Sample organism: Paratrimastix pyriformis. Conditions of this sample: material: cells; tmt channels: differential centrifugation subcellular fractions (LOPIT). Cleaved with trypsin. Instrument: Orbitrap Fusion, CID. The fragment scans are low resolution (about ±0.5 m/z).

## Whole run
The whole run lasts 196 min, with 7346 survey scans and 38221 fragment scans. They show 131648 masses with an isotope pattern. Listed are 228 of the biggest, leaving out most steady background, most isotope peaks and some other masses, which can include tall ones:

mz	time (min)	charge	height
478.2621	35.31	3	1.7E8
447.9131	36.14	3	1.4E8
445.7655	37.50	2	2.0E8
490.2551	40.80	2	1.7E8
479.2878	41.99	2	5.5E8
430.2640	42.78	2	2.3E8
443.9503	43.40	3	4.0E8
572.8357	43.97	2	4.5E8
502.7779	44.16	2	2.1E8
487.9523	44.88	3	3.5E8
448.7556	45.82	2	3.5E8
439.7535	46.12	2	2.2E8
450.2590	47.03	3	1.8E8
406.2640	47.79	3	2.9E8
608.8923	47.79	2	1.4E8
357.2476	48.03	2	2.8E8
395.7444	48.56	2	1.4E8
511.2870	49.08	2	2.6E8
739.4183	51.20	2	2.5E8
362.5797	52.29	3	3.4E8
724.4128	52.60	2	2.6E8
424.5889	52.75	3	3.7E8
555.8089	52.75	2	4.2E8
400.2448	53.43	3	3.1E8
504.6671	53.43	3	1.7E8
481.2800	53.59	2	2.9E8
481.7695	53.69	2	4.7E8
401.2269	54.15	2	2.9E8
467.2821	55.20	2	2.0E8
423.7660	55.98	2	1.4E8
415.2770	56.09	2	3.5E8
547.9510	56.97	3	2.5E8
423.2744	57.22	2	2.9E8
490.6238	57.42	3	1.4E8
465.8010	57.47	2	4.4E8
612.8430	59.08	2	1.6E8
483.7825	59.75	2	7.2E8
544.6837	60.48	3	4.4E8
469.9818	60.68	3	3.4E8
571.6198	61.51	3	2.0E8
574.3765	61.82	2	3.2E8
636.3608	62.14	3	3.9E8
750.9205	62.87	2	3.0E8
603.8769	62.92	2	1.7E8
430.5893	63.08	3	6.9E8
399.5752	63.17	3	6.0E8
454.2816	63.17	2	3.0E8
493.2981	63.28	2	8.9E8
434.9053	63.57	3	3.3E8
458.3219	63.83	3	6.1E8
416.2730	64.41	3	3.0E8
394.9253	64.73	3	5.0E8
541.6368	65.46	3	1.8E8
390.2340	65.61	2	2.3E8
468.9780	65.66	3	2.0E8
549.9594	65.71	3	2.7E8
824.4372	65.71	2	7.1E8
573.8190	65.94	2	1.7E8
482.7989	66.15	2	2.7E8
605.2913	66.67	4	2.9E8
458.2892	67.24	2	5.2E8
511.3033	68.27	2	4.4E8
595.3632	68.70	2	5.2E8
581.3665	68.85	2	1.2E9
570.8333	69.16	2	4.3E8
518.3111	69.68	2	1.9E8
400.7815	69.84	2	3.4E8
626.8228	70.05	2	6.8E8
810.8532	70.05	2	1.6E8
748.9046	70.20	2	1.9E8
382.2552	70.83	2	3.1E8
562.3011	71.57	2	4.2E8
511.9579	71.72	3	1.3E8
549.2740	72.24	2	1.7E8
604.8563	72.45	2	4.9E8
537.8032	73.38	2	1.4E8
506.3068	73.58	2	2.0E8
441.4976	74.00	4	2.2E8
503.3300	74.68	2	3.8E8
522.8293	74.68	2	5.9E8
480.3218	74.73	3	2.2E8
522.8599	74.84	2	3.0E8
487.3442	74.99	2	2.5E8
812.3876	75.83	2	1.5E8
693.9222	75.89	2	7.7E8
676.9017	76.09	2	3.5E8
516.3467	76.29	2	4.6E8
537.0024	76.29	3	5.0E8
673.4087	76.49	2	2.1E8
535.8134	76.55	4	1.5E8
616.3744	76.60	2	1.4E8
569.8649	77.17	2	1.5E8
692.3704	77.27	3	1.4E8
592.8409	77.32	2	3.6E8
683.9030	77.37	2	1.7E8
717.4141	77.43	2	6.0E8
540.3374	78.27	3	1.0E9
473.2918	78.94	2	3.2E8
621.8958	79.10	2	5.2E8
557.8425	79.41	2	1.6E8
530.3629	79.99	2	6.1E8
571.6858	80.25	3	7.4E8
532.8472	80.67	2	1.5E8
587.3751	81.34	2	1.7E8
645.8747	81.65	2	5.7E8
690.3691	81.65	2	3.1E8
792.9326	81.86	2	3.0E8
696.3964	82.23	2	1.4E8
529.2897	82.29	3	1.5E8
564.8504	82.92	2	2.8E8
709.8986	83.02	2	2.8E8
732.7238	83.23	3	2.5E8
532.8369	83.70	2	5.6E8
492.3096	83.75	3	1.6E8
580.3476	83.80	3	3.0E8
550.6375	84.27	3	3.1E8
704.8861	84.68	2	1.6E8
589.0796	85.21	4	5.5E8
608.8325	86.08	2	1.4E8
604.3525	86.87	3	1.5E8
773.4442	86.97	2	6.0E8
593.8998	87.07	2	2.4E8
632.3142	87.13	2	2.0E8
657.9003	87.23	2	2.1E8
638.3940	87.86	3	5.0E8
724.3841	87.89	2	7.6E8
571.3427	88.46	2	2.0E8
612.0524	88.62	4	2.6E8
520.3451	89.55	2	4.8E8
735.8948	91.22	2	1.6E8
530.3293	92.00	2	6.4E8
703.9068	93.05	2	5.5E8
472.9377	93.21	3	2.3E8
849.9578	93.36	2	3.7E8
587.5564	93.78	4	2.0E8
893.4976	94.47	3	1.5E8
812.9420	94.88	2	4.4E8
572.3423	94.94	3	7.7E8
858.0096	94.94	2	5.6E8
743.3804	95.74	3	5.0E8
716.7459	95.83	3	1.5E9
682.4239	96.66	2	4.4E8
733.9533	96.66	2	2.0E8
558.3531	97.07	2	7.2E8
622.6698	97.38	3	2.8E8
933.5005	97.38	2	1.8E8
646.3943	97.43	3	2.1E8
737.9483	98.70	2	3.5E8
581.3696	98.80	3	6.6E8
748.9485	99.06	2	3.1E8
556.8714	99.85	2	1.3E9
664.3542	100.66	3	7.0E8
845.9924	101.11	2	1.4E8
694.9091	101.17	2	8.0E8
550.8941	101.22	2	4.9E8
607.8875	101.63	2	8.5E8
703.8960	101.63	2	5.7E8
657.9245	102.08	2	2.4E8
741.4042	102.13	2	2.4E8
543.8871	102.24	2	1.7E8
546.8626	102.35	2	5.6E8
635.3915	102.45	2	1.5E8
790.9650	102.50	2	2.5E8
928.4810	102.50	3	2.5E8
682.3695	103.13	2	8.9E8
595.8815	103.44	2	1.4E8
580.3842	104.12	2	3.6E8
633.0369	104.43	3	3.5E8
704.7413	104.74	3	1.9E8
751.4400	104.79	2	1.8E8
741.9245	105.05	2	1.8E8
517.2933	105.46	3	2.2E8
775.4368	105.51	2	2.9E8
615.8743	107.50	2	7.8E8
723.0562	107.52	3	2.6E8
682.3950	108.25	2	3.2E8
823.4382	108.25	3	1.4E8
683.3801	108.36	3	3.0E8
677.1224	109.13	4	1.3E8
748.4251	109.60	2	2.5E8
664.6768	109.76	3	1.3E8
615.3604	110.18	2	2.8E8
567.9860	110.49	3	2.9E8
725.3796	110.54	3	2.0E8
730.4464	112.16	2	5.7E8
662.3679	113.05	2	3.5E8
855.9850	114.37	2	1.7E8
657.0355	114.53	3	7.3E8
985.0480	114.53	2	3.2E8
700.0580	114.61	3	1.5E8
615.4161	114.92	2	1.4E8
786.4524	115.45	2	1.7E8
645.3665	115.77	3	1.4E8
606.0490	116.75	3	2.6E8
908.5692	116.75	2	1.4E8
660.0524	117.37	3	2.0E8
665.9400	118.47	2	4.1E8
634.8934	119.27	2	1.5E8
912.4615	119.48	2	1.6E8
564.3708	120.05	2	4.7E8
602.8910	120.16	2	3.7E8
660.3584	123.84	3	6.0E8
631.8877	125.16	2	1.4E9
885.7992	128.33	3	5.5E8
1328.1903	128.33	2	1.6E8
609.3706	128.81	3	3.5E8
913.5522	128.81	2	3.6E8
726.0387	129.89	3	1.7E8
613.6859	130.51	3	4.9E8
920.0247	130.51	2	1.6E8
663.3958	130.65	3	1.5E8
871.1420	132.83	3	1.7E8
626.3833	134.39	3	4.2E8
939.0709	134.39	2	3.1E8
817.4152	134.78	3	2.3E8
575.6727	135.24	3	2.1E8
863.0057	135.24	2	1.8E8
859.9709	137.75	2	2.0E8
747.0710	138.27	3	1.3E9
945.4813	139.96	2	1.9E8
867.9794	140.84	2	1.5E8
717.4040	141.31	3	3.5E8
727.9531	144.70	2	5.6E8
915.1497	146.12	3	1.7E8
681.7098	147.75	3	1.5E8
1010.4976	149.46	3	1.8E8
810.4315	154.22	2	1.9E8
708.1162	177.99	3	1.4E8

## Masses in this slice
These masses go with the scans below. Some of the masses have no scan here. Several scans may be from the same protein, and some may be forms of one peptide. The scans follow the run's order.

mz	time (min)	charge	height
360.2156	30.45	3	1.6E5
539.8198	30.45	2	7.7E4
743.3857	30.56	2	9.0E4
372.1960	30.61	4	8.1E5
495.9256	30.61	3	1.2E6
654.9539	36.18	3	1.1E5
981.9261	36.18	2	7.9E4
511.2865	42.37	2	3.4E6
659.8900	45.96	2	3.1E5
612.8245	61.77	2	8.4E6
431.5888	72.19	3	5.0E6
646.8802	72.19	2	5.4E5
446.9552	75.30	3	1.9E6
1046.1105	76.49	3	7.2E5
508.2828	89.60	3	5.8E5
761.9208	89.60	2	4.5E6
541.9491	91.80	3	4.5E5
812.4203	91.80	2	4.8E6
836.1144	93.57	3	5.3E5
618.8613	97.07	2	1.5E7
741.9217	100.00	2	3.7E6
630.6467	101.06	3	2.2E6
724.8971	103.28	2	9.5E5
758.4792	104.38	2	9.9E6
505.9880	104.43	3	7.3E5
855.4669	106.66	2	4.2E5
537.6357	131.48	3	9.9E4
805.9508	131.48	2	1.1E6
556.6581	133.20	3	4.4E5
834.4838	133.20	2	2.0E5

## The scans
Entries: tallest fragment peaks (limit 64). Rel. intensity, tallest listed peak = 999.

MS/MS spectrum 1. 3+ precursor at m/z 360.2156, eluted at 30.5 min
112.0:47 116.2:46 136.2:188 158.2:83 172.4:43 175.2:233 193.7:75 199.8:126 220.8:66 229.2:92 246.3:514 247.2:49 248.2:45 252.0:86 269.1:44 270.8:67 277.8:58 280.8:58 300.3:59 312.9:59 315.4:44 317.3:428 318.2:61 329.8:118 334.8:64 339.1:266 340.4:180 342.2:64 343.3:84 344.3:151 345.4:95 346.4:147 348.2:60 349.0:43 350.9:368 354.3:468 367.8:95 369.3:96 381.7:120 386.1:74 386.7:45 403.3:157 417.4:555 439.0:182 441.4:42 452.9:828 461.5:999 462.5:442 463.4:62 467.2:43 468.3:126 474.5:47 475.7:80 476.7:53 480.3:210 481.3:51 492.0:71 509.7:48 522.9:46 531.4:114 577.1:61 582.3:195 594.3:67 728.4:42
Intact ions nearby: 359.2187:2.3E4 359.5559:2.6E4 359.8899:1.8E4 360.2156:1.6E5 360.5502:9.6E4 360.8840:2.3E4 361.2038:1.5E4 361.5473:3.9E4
Suggested sequence: [TMT6plex]-RVNYAAR
Reliability: 0.99
Peak assignments: 136.2 [immonium Y], 158.2 [y1-NH3], 175.2 [y1], 229.2 [y2-NH3], 246.3 [y2], 317.3 [y3], 354.3 [p-H2O(3+)], 381.7 [b4(2+)], 417.4 [b5(2+)], 452.9 [b6(2+)], 480.3 [y4], 481.3 [y4 13C], 582.3 [b3-NH3], 594.3 [y5]

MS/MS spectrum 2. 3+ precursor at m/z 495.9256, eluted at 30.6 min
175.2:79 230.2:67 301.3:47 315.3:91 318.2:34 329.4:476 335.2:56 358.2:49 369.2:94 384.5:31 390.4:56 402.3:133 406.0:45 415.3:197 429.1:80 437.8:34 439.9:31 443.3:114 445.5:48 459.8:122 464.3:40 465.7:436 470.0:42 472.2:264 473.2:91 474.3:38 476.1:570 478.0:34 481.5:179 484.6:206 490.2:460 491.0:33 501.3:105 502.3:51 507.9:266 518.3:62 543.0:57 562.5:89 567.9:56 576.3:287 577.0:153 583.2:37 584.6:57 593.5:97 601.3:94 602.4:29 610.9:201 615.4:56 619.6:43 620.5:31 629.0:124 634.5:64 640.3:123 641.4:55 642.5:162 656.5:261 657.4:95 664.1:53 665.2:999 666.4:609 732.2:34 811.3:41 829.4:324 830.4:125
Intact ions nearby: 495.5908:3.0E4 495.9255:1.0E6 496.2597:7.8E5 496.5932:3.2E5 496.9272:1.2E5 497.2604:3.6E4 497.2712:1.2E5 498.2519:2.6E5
Suggested sequence: [TMT6plex]-ATVRPMEHC[Carbamidomethyl]R
Reliability: 0.99
Peak assignments: 175.2 [y1], 329.4 [b4(2+) or y7(3+)], 335.2 [y2], 402.3 [b2], 415.3 [y6(2+)], 443.3 [b6(2+)], 472.2 [y3], 473.2 [y3 13C], 490.2 [p-H2O(3+)], 501.3 [b3], 507.9 [b7(2+)], 576.3 [b8(2+)], 593.5 [y9(2+)], 601.3 [y4], 602.4 [y4 13C], 640.3 [b4-NH3], 641.4 [b4-NH3 13C], 656.5 [b9(2+)], 732.2 [y5], 829.4 [y6], 830.4 [y6 13C]

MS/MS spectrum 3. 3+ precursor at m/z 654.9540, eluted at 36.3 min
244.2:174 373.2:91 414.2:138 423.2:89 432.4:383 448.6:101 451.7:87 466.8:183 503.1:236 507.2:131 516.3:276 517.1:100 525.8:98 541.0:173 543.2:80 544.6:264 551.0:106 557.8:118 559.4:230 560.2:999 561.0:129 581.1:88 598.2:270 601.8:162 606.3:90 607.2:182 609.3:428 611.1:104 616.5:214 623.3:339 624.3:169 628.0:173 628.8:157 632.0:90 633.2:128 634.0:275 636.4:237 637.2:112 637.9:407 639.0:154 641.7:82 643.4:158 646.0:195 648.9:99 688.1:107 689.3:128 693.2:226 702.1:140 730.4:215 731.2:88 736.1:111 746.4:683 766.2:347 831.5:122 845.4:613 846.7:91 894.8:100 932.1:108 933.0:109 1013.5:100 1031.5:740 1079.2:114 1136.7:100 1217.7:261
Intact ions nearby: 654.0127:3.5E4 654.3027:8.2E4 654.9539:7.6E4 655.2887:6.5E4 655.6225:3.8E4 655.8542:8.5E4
Suggested sequence: [TMT6plex]-AGGEDGEGEGEGEGAEQR
Reliability: 0.99
Peak assignments: 432.4 [y3], 466.8 [y9(2+)], 503.1 [y4], 516.3 [b9(2+) or a4], 560.2 [y5], 561.0 [y5 13C], 609.3 [b11(2+)], 637.9 [b12(2+)], 689.3 [y6], 731.2 [b14(2+)], 746.4 [y7], 766.2 [b15(2+)], 845.4 [b7], 1013.5 [b9-H2O], 1031.5 [b9], 1217.7 [b11]

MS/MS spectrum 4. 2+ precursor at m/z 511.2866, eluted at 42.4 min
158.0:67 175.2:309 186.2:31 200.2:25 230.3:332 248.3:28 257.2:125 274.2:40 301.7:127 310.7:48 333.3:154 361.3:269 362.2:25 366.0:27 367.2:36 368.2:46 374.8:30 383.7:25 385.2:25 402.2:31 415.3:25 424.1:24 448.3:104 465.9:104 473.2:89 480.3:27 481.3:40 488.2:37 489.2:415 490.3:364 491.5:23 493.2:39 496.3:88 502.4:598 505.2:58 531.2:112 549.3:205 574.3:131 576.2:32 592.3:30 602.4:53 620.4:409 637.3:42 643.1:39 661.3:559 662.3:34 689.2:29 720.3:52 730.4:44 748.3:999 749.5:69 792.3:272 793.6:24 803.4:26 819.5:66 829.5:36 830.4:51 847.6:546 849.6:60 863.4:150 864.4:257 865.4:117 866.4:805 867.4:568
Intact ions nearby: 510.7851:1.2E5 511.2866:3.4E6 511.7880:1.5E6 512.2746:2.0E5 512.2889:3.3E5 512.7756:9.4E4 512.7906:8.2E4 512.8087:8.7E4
Suggested sequence: [TMT6plex]-MSTAQVR
Reliability: 0.99
Peak assignments: 158.0 [y1-NH3], 175.2 [y1], 257.2 [y2-NH3], 274.2 [y2], 333.3 [a1], 361.3 [b1], 362.2 [b1 13C], 385.2 [y3-NH3], 402.2 [y3], 448.3 [b2], 473.2 [y4], 502.4 [p-H2O(2+)], 531.2 [b3-H2O], 549.3 [b3], 574.3 [y5], 602.4 [b4-H2O], 620.4 [b4], 661.3 [y6], 662.3 [y6 13C], 730.4 [b5-H2O], 748.3 [b5], 749.5 [b5 13C], 819.5 [a6], 829.5 [b6-H2O], 830.4 [b6-NH3], 847.6 [b6]

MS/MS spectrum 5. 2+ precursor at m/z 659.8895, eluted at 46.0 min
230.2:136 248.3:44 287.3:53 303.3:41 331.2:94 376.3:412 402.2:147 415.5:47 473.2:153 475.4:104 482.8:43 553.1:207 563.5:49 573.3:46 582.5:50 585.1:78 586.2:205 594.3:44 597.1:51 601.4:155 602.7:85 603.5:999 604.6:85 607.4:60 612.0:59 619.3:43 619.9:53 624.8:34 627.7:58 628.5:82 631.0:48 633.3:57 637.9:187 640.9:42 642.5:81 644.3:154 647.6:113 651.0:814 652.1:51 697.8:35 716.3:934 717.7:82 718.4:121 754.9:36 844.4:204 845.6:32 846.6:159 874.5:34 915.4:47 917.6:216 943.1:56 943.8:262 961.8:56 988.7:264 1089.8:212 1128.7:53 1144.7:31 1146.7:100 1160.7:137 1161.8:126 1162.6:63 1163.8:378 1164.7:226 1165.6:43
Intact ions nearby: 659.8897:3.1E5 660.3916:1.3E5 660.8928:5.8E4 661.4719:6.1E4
Suggested sequence: [TMT6plex]-TAAQDQVK[TMT6plex]
Reliability: 0.99
Peak assignments: 303.3 [a1], 331.2 [b1], 376.3 [y1], 402.2 [b2], 473.2 [b3], 475.4 [y2], 573.3 [a4], 601.4 [b4], 603.5 [y3], 604.6 [y3 13C], 651.0 [p-H2O(2+)], 716.3 [b5], 718.4 [y4], 844.4 [b6], 846.6 [y5], 915.4 [a7], 917.6 [y6], 988.7 [y7]

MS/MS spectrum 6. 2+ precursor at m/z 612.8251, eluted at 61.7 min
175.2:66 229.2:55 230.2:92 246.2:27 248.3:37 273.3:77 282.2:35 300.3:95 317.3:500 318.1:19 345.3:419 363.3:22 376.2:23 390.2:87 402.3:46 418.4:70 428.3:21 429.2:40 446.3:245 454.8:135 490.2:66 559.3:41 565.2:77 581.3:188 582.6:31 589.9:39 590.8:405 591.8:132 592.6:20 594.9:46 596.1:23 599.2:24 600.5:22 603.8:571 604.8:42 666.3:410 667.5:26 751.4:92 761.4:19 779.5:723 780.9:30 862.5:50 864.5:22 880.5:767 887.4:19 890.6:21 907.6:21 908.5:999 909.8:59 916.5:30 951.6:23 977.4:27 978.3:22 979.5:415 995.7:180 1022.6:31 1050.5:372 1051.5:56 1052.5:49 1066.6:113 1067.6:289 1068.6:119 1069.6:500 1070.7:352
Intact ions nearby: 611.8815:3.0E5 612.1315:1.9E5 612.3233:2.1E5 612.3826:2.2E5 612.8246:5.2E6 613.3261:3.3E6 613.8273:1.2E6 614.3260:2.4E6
Suggested sequence: [TMT6plex]-DTYGIEAAR
Reliability: 0.99
Peak assignments: 175.2 [y1], 229.2 [y2-NH3], 246.2 [y2], 317.3 [y3 or a1], 345.3 [b1], 390.2 [y7(2+)], 418.4 [a2], 446.3 [b2 or y4], 559.3 [y5], 581.3 [a3], 603.8 [p-H2O(2+)], 666.3 [b4], 667.5 [b4 13C], 751.4 [a5], 779.5 [y7], 862.5 [y8-H2O], 880.5 [y8], 890.6 [b6-H2O], 908.5 [b6], 951.6 [a7], 979.5 [b7], 1022.6 [a8], 1050.5 [b8], 1051.5 [b8 13C]

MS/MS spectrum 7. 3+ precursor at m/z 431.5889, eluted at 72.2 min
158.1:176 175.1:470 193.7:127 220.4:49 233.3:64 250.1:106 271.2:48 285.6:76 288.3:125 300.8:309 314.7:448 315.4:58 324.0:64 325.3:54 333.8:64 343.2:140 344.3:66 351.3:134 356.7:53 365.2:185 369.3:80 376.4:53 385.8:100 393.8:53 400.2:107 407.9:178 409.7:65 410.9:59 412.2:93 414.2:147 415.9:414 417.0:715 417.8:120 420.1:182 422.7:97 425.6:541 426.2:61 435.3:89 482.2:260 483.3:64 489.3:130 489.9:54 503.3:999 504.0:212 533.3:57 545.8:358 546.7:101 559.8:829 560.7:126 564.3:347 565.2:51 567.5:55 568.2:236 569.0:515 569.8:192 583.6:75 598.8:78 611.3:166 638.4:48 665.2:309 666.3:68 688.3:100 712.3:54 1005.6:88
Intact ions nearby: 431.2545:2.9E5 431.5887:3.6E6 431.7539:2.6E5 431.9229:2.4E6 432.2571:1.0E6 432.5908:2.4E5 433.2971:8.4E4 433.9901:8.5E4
Suggested sequence: [TMT6plex]-RLETEFLR
Reliability: 0.98
Peak assignments: 158.1 [y1-NH3], 175.1 [y1], 193.7 [b1(2+)], 250.1 [b2(2+)], 271.2 [y2-NH3], 288.3 [y2], 314.7 [b3(2+)], 365.2 [b4(2+)], 425.6 [p-H2O(3+)], 435.3 [y3], 503.3 [b6(2+)], 559.8 [b7(2+)], 564.3 [y4], 565.2 [y4 13C], 611.3 [b3-NH3], 665.2 [y5], 666.3 [y5 13C], 1005.6 [b6]

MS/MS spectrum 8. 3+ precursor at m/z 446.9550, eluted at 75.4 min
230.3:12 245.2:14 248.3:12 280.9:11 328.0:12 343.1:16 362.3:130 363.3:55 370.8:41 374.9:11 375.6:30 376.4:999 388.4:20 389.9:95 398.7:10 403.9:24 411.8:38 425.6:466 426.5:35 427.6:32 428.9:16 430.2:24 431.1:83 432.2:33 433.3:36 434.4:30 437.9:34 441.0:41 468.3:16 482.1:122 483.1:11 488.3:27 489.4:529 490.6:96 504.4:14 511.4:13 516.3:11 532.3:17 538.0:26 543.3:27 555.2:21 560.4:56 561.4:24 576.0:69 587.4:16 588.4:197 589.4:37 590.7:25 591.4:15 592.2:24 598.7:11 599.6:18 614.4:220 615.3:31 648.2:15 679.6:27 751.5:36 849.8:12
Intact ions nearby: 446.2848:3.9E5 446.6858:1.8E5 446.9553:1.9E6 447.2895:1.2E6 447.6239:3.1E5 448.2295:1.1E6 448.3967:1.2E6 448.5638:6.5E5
Suggested sequence: [TMT6plex]-EALAHVLK[TMT6plex]
Reliability: 0.99
Peak assignments: 376.4 [y1 or b5(2+)], 389.9 [y5-H2O(2+)], 425.6 [b6(2+)], 430.2 [b2], 482.1 [b7(2+) or y7-H2O(2+)], 489.4 [y2], 490.6 [y2 13C], 543.3 [b3], 588.4 [y3], 589.4 [y3 13C], 614.4 [b4], 615.3 [b4 13C], 751.5 [b5]

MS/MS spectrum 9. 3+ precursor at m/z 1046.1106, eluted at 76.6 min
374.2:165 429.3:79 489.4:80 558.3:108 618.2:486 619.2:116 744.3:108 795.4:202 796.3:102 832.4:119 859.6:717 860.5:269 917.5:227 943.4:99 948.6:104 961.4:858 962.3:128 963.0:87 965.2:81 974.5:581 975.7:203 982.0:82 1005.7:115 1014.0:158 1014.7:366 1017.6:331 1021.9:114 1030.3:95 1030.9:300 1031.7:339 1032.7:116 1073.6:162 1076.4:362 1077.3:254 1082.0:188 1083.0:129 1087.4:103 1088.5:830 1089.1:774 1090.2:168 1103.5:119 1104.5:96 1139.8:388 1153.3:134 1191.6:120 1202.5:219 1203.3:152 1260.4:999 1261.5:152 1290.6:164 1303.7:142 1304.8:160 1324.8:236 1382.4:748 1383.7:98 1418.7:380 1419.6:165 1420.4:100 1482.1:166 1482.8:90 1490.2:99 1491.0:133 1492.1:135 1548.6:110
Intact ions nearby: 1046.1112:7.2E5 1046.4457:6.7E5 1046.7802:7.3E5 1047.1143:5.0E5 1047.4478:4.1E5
Suggested sequence: [TMT6plex]-GAAEGEDDEAEDEERLDDEVDEDQAR
Reliability: 0.99
Peak assignments: 374.2 [y3], 429.3 [b3], 489.4 [y4], 558.3 [b4], 618.2 [y5], 619.2 [y5 13C], 744.3 [b6], 795.4 [y13(2+)], 832.4 [y7], 859.6 [b7], 860.5 [b7 13C], 943.4 [y8-H2O], 961.4 [y8], 962.3 [y8 13C], 974.5 [b8], 975.7 [b8 13C], 982.0 [y16(2+)], 1017.6 [y17(2+)], 1021.9 [b17-H2O(2+)], 1030.9 [b17(2+)], 1076.4 [y9], 1077.3 [y9 13C], 1082.0 [y18(2+)], 1088.5 [b18(2+)], 1103.5 [b9], 1104.5 [b9 13C], 1139.8 [y19(2+)], 1153.3 [b19(2+)], 1191.6 [y10], 1202.5 [b20(2+)], 1260.4 [b21(2+)], 1303.7 [b11], 1304.8 [y11], 1324.8 [b22(2+)], 1382.4 [b23(2+)], 1418.7 [b12], 1419.6 [b12 13C]

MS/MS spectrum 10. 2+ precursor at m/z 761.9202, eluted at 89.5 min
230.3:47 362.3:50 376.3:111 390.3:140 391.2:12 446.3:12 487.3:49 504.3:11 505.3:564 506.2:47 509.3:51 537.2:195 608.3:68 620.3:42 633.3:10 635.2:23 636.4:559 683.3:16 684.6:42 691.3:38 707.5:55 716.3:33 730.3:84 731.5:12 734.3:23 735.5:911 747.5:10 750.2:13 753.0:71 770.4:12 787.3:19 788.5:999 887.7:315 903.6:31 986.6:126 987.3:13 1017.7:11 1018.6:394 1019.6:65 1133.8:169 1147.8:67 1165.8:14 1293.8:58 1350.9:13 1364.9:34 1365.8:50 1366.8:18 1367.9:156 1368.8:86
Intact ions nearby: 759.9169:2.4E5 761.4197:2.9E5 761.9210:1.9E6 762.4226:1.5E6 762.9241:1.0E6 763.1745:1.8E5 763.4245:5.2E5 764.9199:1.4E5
Suggested sequence: [TMT6plex]-C[Carbamidomethyl]FVVPADEK[TMT6plex]
Reliability: 0.99
Peak assignments: 362.3 [a1], 376.3 [y1], 390.3 [b1], 391.2 [b1 13C], 487.3 [y2-H2O], 505.3 [y2], 506.2 [y2 13C], 509.3 [a2], 537.2 [b2], 608.3 [a3], 620.3 [y3], 636.4 [b3], 691.3 [y4], 707.5 [a4], 735.5 [b4], 753.0 [p-H2O(2+)], 788.5 [y5], 887.7 [y6], 903.6 [b6], 986.6 [y7], 1018.6 [b7], 1019.6 [b7 13C], 1133.8 [y8], 1147.8 [b8]

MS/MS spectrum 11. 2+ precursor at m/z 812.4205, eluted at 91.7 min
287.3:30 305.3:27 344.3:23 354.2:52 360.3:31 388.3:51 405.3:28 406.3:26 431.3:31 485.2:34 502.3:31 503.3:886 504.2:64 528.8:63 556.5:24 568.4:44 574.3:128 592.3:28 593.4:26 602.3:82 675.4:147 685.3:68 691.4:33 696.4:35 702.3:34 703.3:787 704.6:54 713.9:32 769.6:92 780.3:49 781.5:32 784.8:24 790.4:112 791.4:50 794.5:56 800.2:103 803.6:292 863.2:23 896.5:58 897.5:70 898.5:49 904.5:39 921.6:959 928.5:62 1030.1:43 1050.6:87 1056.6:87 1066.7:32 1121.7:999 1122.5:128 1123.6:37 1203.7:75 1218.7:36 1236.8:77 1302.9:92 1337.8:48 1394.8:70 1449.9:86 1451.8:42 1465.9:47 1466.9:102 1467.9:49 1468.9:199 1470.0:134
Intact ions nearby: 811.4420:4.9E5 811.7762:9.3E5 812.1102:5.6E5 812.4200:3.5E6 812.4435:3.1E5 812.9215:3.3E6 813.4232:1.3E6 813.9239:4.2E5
Suggested sequence: [TMT6plex]-GTDAEPQQFVFR
Reliability: 0.99
Peak assignments: 287.3 [b1], 305.3 [y2-NH3], 360.3 [a2], 388.3 [b2], 485.2 [b3-H2O], 503.3 [b3], 504.2 [b3 13C], 556.5 [b4-H2O], 568.4 [y4], 574.3 [b4], 675.4 [a5], 685.3 [b5-H2O], 696.4 [y5], 703.3 [b5], 800.2 [b6], 803.6 [p-H2O(2+)], 904.5 [y7-NH3], 921.6 [y7], 928.5 [b7], 1050.6 [y8], 1056.6 [b8], 1121.7 [y9], 1122.5 [y9 13C], 1203.7 [b9], 1218.7 [y10-H2O], 1236.8 [y10], 1302.9 [b10], 1337.8 [y11], 1449.9 [b11]

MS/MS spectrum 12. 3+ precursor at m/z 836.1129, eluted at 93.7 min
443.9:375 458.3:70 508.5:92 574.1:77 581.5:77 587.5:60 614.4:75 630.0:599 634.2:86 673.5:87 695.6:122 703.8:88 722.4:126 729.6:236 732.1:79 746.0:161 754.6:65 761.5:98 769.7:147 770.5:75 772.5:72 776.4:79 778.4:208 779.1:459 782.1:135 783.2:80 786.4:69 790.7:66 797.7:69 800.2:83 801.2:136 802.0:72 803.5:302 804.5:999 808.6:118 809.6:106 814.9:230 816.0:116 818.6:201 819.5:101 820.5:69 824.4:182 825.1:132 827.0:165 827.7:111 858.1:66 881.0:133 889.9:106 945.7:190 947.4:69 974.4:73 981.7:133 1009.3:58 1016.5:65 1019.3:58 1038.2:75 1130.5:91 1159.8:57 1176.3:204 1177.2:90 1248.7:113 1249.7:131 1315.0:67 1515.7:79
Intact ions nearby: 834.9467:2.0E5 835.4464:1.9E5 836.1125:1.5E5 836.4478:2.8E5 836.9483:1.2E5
Suggested sequence: [TMT6plex]-LAK[TMT6plex]DEQDMTASELAIQER
Reliability: 0.95
Peak assignments: 443.9 [b4(2+)], 508.5 [b5(2+)], 630.0 [b7(2+)], 673.5 [y12-H2O(2+)], 695.6 [b8(2+)], 722.4 [y17(3+)], 729.6 [y6], 746.0 [b9(2+)], 754.6 [b3-NH3], 772.5 [b10-H2O(2+)], 825.1 [b11(2+)], 889.9 [b12(2+)], 945.7 [y8 or b13(2+)], 981.7 [b14(2+)], 1016.5 [y9], 1248.7 [y11]

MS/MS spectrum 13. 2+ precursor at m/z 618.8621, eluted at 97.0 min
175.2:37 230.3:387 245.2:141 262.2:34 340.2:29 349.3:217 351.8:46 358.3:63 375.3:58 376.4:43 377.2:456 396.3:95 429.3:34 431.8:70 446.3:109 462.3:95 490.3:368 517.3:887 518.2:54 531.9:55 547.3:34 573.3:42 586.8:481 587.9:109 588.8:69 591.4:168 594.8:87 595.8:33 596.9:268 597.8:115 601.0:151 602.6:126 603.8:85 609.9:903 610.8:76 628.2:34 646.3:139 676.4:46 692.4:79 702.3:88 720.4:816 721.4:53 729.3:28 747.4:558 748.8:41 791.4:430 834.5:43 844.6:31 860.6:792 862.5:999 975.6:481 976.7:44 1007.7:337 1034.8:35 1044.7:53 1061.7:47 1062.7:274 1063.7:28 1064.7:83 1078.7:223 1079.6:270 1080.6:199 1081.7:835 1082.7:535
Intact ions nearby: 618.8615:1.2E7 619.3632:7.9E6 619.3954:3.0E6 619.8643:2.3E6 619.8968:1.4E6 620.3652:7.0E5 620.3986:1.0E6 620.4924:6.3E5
Suggested sequence: [TMT6plex]-FLTEAALSR
Reliability: 0.99
Peak assignments: 175.2 [y1], 245.2 [y2-NH3], 262.2 [y2], 349.3 [a1], 358.3 [y3-NH3], 375.3 [y3], 377.2 [b1], 429.3 [y4-NH3], 446.3 [y4], 462.3 [a2], 490.3 [b2], 517.3 [y5], 518.2 [y5 13C], 573.3 [b3-H2O], 591.4 [b3], 609.9 [p-H2O(2+)], 646.3 [y6], 692.4 [a4], 702.3 [b4-H2O], 720.4 [b4], 721.4 [b4 13C], 747.4 [y7], 791.4 [b5], 834.5 [a6], 844.6 [b6-H2O], 860.6 [y8], 862.5 [b6], 975.6 [b7], 976.7 [b7 13C], 1044.7 [b8-H2O], 1062.7 [b8], 1063.7 [b8 13C]

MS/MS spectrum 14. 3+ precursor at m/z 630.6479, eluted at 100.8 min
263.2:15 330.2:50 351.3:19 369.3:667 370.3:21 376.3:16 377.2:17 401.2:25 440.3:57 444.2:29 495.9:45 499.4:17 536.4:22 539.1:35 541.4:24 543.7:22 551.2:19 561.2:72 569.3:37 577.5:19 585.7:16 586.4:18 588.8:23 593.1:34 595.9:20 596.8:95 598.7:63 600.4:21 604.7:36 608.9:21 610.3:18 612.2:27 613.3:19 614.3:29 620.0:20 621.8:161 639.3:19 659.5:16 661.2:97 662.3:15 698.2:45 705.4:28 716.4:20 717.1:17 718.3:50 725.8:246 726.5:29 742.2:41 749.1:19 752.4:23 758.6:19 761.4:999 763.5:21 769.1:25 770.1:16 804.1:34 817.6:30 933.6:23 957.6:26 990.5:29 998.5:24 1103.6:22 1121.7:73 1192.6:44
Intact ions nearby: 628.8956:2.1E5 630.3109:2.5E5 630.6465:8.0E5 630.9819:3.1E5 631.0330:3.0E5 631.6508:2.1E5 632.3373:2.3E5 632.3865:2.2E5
Suggested sequence: [TMT6plex]-FQAEVEGMAEEAPPR
Reliability: 0.99
Peak assignments: 369.3 [y3], 370.3 [y3 13C], 440.3 [y4], 495.9 [b7(2+)], 543.7 [y10(2+)], 569.3 [y5], 596.8 [b9(2+)], 661.2 [b10(2+)], 698.2 [y6], 705.4 [b4], 725.8 [b11(2+)], 761.4 [b12(2+)], 933.6 [b6], 957.6 [y9], 990.5 [b7], 1103.6 [b8-H2O], 1121.7 [b8], 1192.6 [b9]

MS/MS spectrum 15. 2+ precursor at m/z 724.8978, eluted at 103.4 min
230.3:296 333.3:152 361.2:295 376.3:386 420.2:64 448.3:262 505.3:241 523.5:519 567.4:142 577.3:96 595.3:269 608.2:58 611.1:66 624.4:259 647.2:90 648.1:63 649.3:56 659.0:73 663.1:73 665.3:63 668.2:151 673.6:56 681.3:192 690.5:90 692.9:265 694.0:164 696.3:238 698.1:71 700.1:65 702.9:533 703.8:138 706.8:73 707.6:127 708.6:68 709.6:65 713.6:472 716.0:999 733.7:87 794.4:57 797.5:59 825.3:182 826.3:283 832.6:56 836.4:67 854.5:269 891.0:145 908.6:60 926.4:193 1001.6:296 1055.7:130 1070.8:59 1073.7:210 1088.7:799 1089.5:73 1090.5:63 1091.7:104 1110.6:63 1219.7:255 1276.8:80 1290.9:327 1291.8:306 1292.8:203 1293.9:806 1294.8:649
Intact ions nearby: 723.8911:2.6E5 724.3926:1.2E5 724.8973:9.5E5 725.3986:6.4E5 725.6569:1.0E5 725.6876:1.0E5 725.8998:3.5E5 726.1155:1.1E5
Suggested sequence: [TMT6plex]-MSFETTFK[TMT6plex]
Reliability: 0.98
Peak assignments: 333.3 [a1], 361.2 [b1], 376.3 [y1], 420.2 [a2], 448.3 [b2], 505.3 [y2-H2O], 523.5 [y2], 567.4 [a3], 577.3 [b3-H2O], 595.3 [b3], 624.4 [y3], 716.0 [p-H2O(2+)], 797.5 [a5], 825.3 [b5], 836.4 [y5-H2O], 854.5 [y5], 908.6 [b6-H2O], 926.4 [b6], 1001.6 [y6], 1073.7 [b7], 1088.7 [y7], 1089.5 [y7 13C]

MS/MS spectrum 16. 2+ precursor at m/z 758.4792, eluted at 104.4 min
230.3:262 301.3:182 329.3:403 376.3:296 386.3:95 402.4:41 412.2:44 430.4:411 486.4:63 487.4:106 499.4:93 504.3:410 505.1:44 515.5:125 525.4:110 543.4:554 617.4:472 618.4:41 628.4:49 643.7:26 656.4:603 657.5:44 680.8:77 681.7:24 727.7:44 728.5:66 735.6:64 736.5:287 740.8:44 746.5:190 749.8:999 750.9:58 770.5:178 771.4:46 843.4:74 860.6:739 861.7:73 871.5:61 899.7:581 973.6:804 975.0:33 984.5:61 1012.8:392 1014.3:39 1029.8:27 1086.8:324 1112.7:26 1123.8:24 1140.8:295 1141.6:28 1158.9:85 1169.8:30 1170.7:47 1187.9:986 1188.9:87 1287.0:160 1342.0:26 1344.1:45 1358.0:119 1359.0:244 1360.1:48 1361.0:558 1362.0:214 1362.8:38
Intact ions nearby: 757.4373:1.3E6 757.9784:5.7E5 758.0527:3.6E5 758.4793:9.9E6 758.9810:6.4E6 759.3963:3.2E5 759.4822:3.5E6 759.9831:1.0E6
Suggested sequence: [TMT6plex]-VTIINEIQK[TMT6plex]
Reliability: 0.99
Peak assignments: 301.3 [a1], 329.3 [b1], 376.3 [y1], 402.4 [a2], 412.2 [b2-H2O], 430.4 [b2], 486.4 [y2-H2O], 487.4 [y2-NH3 or y6(2+)], 504.3 [y2], 505.1 [y2 13C], 515.5 [a3], 525.4 [b3-H2O], 543.4 [b3], 617.4 [y3], 618.4 [y3 13C], 628.4 [a4], 656.4 [b4], 657.5 [b4 13C], 728.5 [y4-H2O], 746.5 [y4], 749.8 [p-H2O(2+)], 770.5 [b5], 771.4 [b5 13C], 843.4 [y5-NH3], 860.6 [y5], 861.7 [y5 13C], 871.5 [a6], 899.7 [b6], 973.6 [y6], 1012.8 [b7], 1086.8 [y7], 1112.7 [a8], 1123.8 [b8-NH3], 1140.8 [b8], 1141.6 [b8 13C], 1169.8 [y8-H2O], 1170.7 [y8-NH3], 1187.9 [y8], 1188.9 [y8 13C]

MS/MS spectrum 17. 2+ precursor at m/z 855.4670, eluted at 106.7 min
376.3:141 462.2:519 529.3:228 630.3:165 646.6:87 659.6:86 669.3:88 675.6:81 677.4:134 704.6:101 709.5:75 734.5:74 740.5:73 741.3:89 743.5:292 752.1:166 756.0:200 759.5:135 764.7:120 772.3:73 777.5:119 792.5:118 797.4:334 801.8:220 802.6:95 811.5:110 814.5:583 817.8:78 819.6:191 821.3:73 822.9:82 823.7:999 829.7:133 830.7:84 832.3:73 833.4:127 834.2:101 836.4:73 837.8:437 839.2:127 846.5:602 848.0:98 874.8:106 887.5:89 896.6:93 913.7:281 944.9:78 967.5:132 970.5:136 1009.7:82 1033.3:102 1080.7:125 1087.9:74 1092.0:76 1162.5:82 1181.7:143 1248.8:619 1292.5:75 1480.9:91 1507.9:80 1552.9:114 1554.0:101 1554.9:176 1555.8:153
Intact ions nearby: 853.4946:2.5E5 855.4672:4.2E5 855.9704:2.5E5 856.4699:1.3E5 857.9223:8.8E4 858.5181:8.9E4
Suggested sequence: [TMT6plex]-GLETLAVGYDSTVR
Reliability: 0.99
Peak assignments: 462.2 [y4], 529.3 [b3], 630.3 [b4], 740.5 [y6], 743.5 [b5], 797.4 [y7], 814.5 [b6], 846.5 [p-H2O(2+)], 896.6 [y8], 913.7 [b7], 967.5 [y9], 970.5 [b8], 1080.7 [y10], 1181.7 [y11], 1248.8 [b10], 1507.9 [a13]

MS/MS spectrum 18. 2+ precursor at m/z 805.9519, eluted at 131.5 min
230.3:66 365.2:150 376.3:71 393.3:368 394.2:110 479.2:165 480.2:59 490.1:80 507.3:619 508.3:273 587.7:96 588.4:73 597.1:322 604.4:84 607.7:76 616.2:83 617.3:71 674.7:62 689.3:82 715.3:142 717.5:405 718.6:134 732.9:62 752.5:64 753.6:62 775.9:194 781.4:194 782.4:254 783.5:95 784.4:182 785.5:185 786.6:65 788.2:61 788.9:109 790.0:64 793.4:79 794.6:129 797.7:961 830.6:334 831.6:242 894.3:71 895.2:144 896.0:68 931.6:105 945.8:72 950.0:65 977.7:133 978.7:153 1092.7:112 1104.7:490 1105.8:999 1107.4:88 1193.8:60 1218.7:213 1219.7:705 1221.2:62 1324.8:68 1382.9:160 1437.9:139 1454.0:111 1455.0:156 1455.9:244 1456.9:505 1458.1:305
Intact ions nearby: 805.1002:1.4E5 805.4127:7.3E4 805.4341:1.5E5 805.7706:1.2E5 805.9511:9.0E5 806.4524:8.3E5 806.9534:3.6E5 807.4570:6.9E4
Suggested sequence: [TMT6plex]-YNPLLFNTMLR
Reliability: 0.99
Peak assignments: 365.2 [a1], 393.3 [b1], 394.2 [b1 13C], 479.2 [a2], 507.3 [b2], 508.3 [b2 13C], 604.4 [b3], 717.5 [b4], 718.6 [b4 13C], 781.4 [y6], 830.6 [b5], 977.7 [b6], 1104.7 [y9], 1218.7 [y10]

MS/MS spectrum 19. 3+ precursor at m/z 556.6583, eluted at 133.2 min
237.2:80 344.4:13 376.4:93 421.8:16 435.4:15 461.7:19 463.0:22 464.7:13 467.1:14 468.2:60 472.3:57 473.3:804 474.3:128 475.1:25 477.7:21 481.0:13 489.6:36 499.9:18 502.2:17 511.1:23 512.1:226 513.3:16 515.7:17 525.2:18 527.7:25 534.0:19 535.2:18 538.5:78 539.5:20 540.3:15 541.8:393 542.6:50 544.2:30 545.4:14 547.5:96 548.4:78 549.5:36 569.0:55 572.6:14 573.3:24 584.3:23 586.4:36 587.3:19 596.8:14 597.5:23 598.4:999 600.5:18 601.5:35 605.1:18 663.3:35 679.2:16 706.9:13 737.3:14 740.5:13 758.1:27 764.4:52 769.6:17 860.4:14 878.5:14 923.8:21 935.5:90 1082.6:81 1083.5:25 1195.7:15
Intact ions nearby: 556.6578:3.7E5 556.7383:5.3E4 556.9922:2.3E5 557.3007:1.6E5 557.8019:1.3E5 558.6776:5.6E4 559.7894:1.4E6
Suggested sequence: [TMT6plex]-MVFAAEGFIPK[TMT6plex]
Reliability: 0.99
Peak assignments: 237.2 [y2(2+)], 376.4 [y1], 468.2 [b7(2+)], 473.3 [y2], 474.3 [y2 13C], 541.8 [b8(2+)], 586.4 [y3], 587.3 [y3 13C], 598.4 [b9(2+)], 878.5 [b6], 935.5 [b7], 1082.6 [b8], 1083.5 [b8 13C], 1195.7 [b9]

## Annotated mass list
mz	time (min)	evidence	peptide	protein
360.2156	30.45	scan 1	[TMT6plex]-RVNYAAR	DNA-directed RNA polymerase subunit (A0ABQ8UK52)
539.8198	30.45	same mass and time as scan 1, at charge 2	[TMT6plex]-RVNYAAR	DNA-directed RNA polymerase subunit (A0ABQ8UK52)
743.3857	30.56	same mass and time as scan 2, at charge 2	[TMT6plex]-ATVRPMEHC[Carbamidomethyl]R	DNA-directed RNA polymerase subunit (A0ABQ8UK52)
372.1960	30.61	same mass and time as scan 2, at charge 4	[TMT6plex]-ATVRPMEHC[Carbamidomethyl]R	DNA-directed RNA polymerase subunit (A0ABQ8UK52)
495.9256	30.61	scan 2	[TMT6plex]-ATVRPMEHC[Carbamidomethyl]R	DNA-directed RNA polymerase subunit (A0ABQ8UK52)
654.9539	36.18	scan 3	[TMT6plex]-AGGEDGEGEGEGEGAEQR	DNA-directed RNA polymerase subunit (A0ABQ8UK52)
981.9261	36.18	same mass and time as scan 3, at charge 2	[TMT6plex]-AGGEDGEGEGEGEGAEQR	DNA-directed RNA polymerase subunit (A0ABQ8UK52)
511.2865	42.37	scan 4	[TMT6plex]-MSTAQVR	DNA-directed RNA polymerase subunit (A0ABQ8UK52)
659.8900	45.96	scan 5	[TMT6plex]-TAAQDQVK[TMT6plex]	DNA-directed RNA polymerase subunit (A0ABQ8UK52)
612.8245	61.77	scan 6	[TMT6plex]-DTYGIEAAR	DNA-directed RNA polymerase subunit (A0ABQ8UK52)
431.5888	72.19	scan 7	[TMT6plex]-RLETEFLR	DNA-directed RNA polymerase subunit (A0ABQ8UK52)
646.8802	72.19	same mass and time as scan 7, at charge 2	[TMT6plex]-RLETEFLR	DNA-directed RNA polymerase subunit (A0ABQ8UK52)
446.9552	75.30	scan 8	[TMT6plex]-EALAHVLK[TMT6plex]	DNA-directed RNA polymerase subunit (A0ABQ8UK52)
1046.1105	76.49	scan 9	[TMT6plex]-GAAEGEDDEAEDEERLDDEVDEDQAR	DNA-directed RNA polymerase subunit (A0ABQ8UK52)
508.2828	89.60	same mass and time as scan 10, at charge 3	[TMT6plex]-C[Carbamidomethyl]FVVPADEK[TMT6plex]	DNA-directed RNA polymerase subunit (A0ABQ8UK52)
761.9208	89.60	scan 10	[TMT6plex]-C[Carbamidomethyl]FVVPADEK[TMT6plex]	DNA-directed RNA polymerase subunit (A0ABQ8UK52)
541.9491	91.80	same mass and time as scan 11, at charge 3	[TMT6plex]-GTDAEPQQFVFR	DNA-directed RNA polymerase subunit (A0ABQ8UK52)
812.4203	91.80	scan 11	[TMT6plex]-GTDAEPQQFVFR	DNA-directed RNA polymerase subunit (A0ABQ8UK52)
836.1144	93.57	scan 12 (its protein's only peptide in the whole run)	[TMT6plex]-LAK[TMT6plex]DEQDMTASELAIQER	Cwf19l2 protein (A0ABQ8UF21) (rests on one peptide)
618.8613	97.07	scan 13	[TMT6plex]-FLTEAALSR	DNA-directed RNA polymerase subunit (A0ABQ8UK52)
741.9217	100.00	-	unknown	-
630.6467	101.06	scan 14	[TMT6plex]-FQAEVEGMAEEAPPR	DNA-directed RNA polymerase subunit (A0ABQ8UK52)
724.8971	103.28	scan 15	[TMT6plex]-MSFETTFK[TMT6plex]	DNA-directed RNA polymerase subunit (A0ABQ8UK52)
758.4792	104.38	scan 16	[TMT6plex]-VTIINEIQK[TMT6plex]	DNA-directed RNA polymerase subunit (A0ABQ8UK52)
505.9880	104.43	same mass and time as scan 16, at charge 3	[TMT6plex]-VTIINEIQK[TMT6plex]	DNA-directed RNA polymerase subunit (A0ABQ8UK52)
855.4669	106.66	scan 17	[TMT6plex]-GLETLAVGYDSTVR	DNA-directed RNA polymerase subunit (A0ABQ8UK52)
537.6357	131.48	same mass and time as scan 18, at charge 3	[TMT6plex]-YNPLLFNTMLR	DNA-directed RNA polymerase subunit (A0ABQ8UK52)
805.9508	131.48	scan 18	[TMT6plex]-YNPLLFNTMLR	DNA-directed RNA polymerase subunit (A0ABQ8UK52)
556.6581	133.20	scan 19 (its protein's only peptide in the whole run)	[TMT6plex]-MVFAAEGFIPK[TMT6plex]	Uncharacterized protein (A0ABQ8USV1) (rests on one peptide)
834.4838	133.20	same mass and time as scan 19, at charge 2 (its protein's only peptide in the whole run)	[TMT6plex]-MVFAAEGFIPK[TMT6plex]	Uncharacterized protein (A0ABQ8USV1) (rests on one peptide)

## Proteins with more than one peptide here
- Scans 1, 2, 3, 4, 5, 6, 7, 8, 9, 10, 11, 13, 14, 15, 16, 17 and 18: 17 peptides of DNA-directed RNA polymerase subunit (PAPYR_4329, A0ABQ8UK52). These scans cover residues 80-90, 104-110, 202-209, 246-253, 567-573, 970-977, 1119-1132, 1174-1188, 1404-1413, 1466-1483, 1508-1533, 1667-1678, 1712-1720, 1758-1775 and 1820-1836 of its 1959 residues.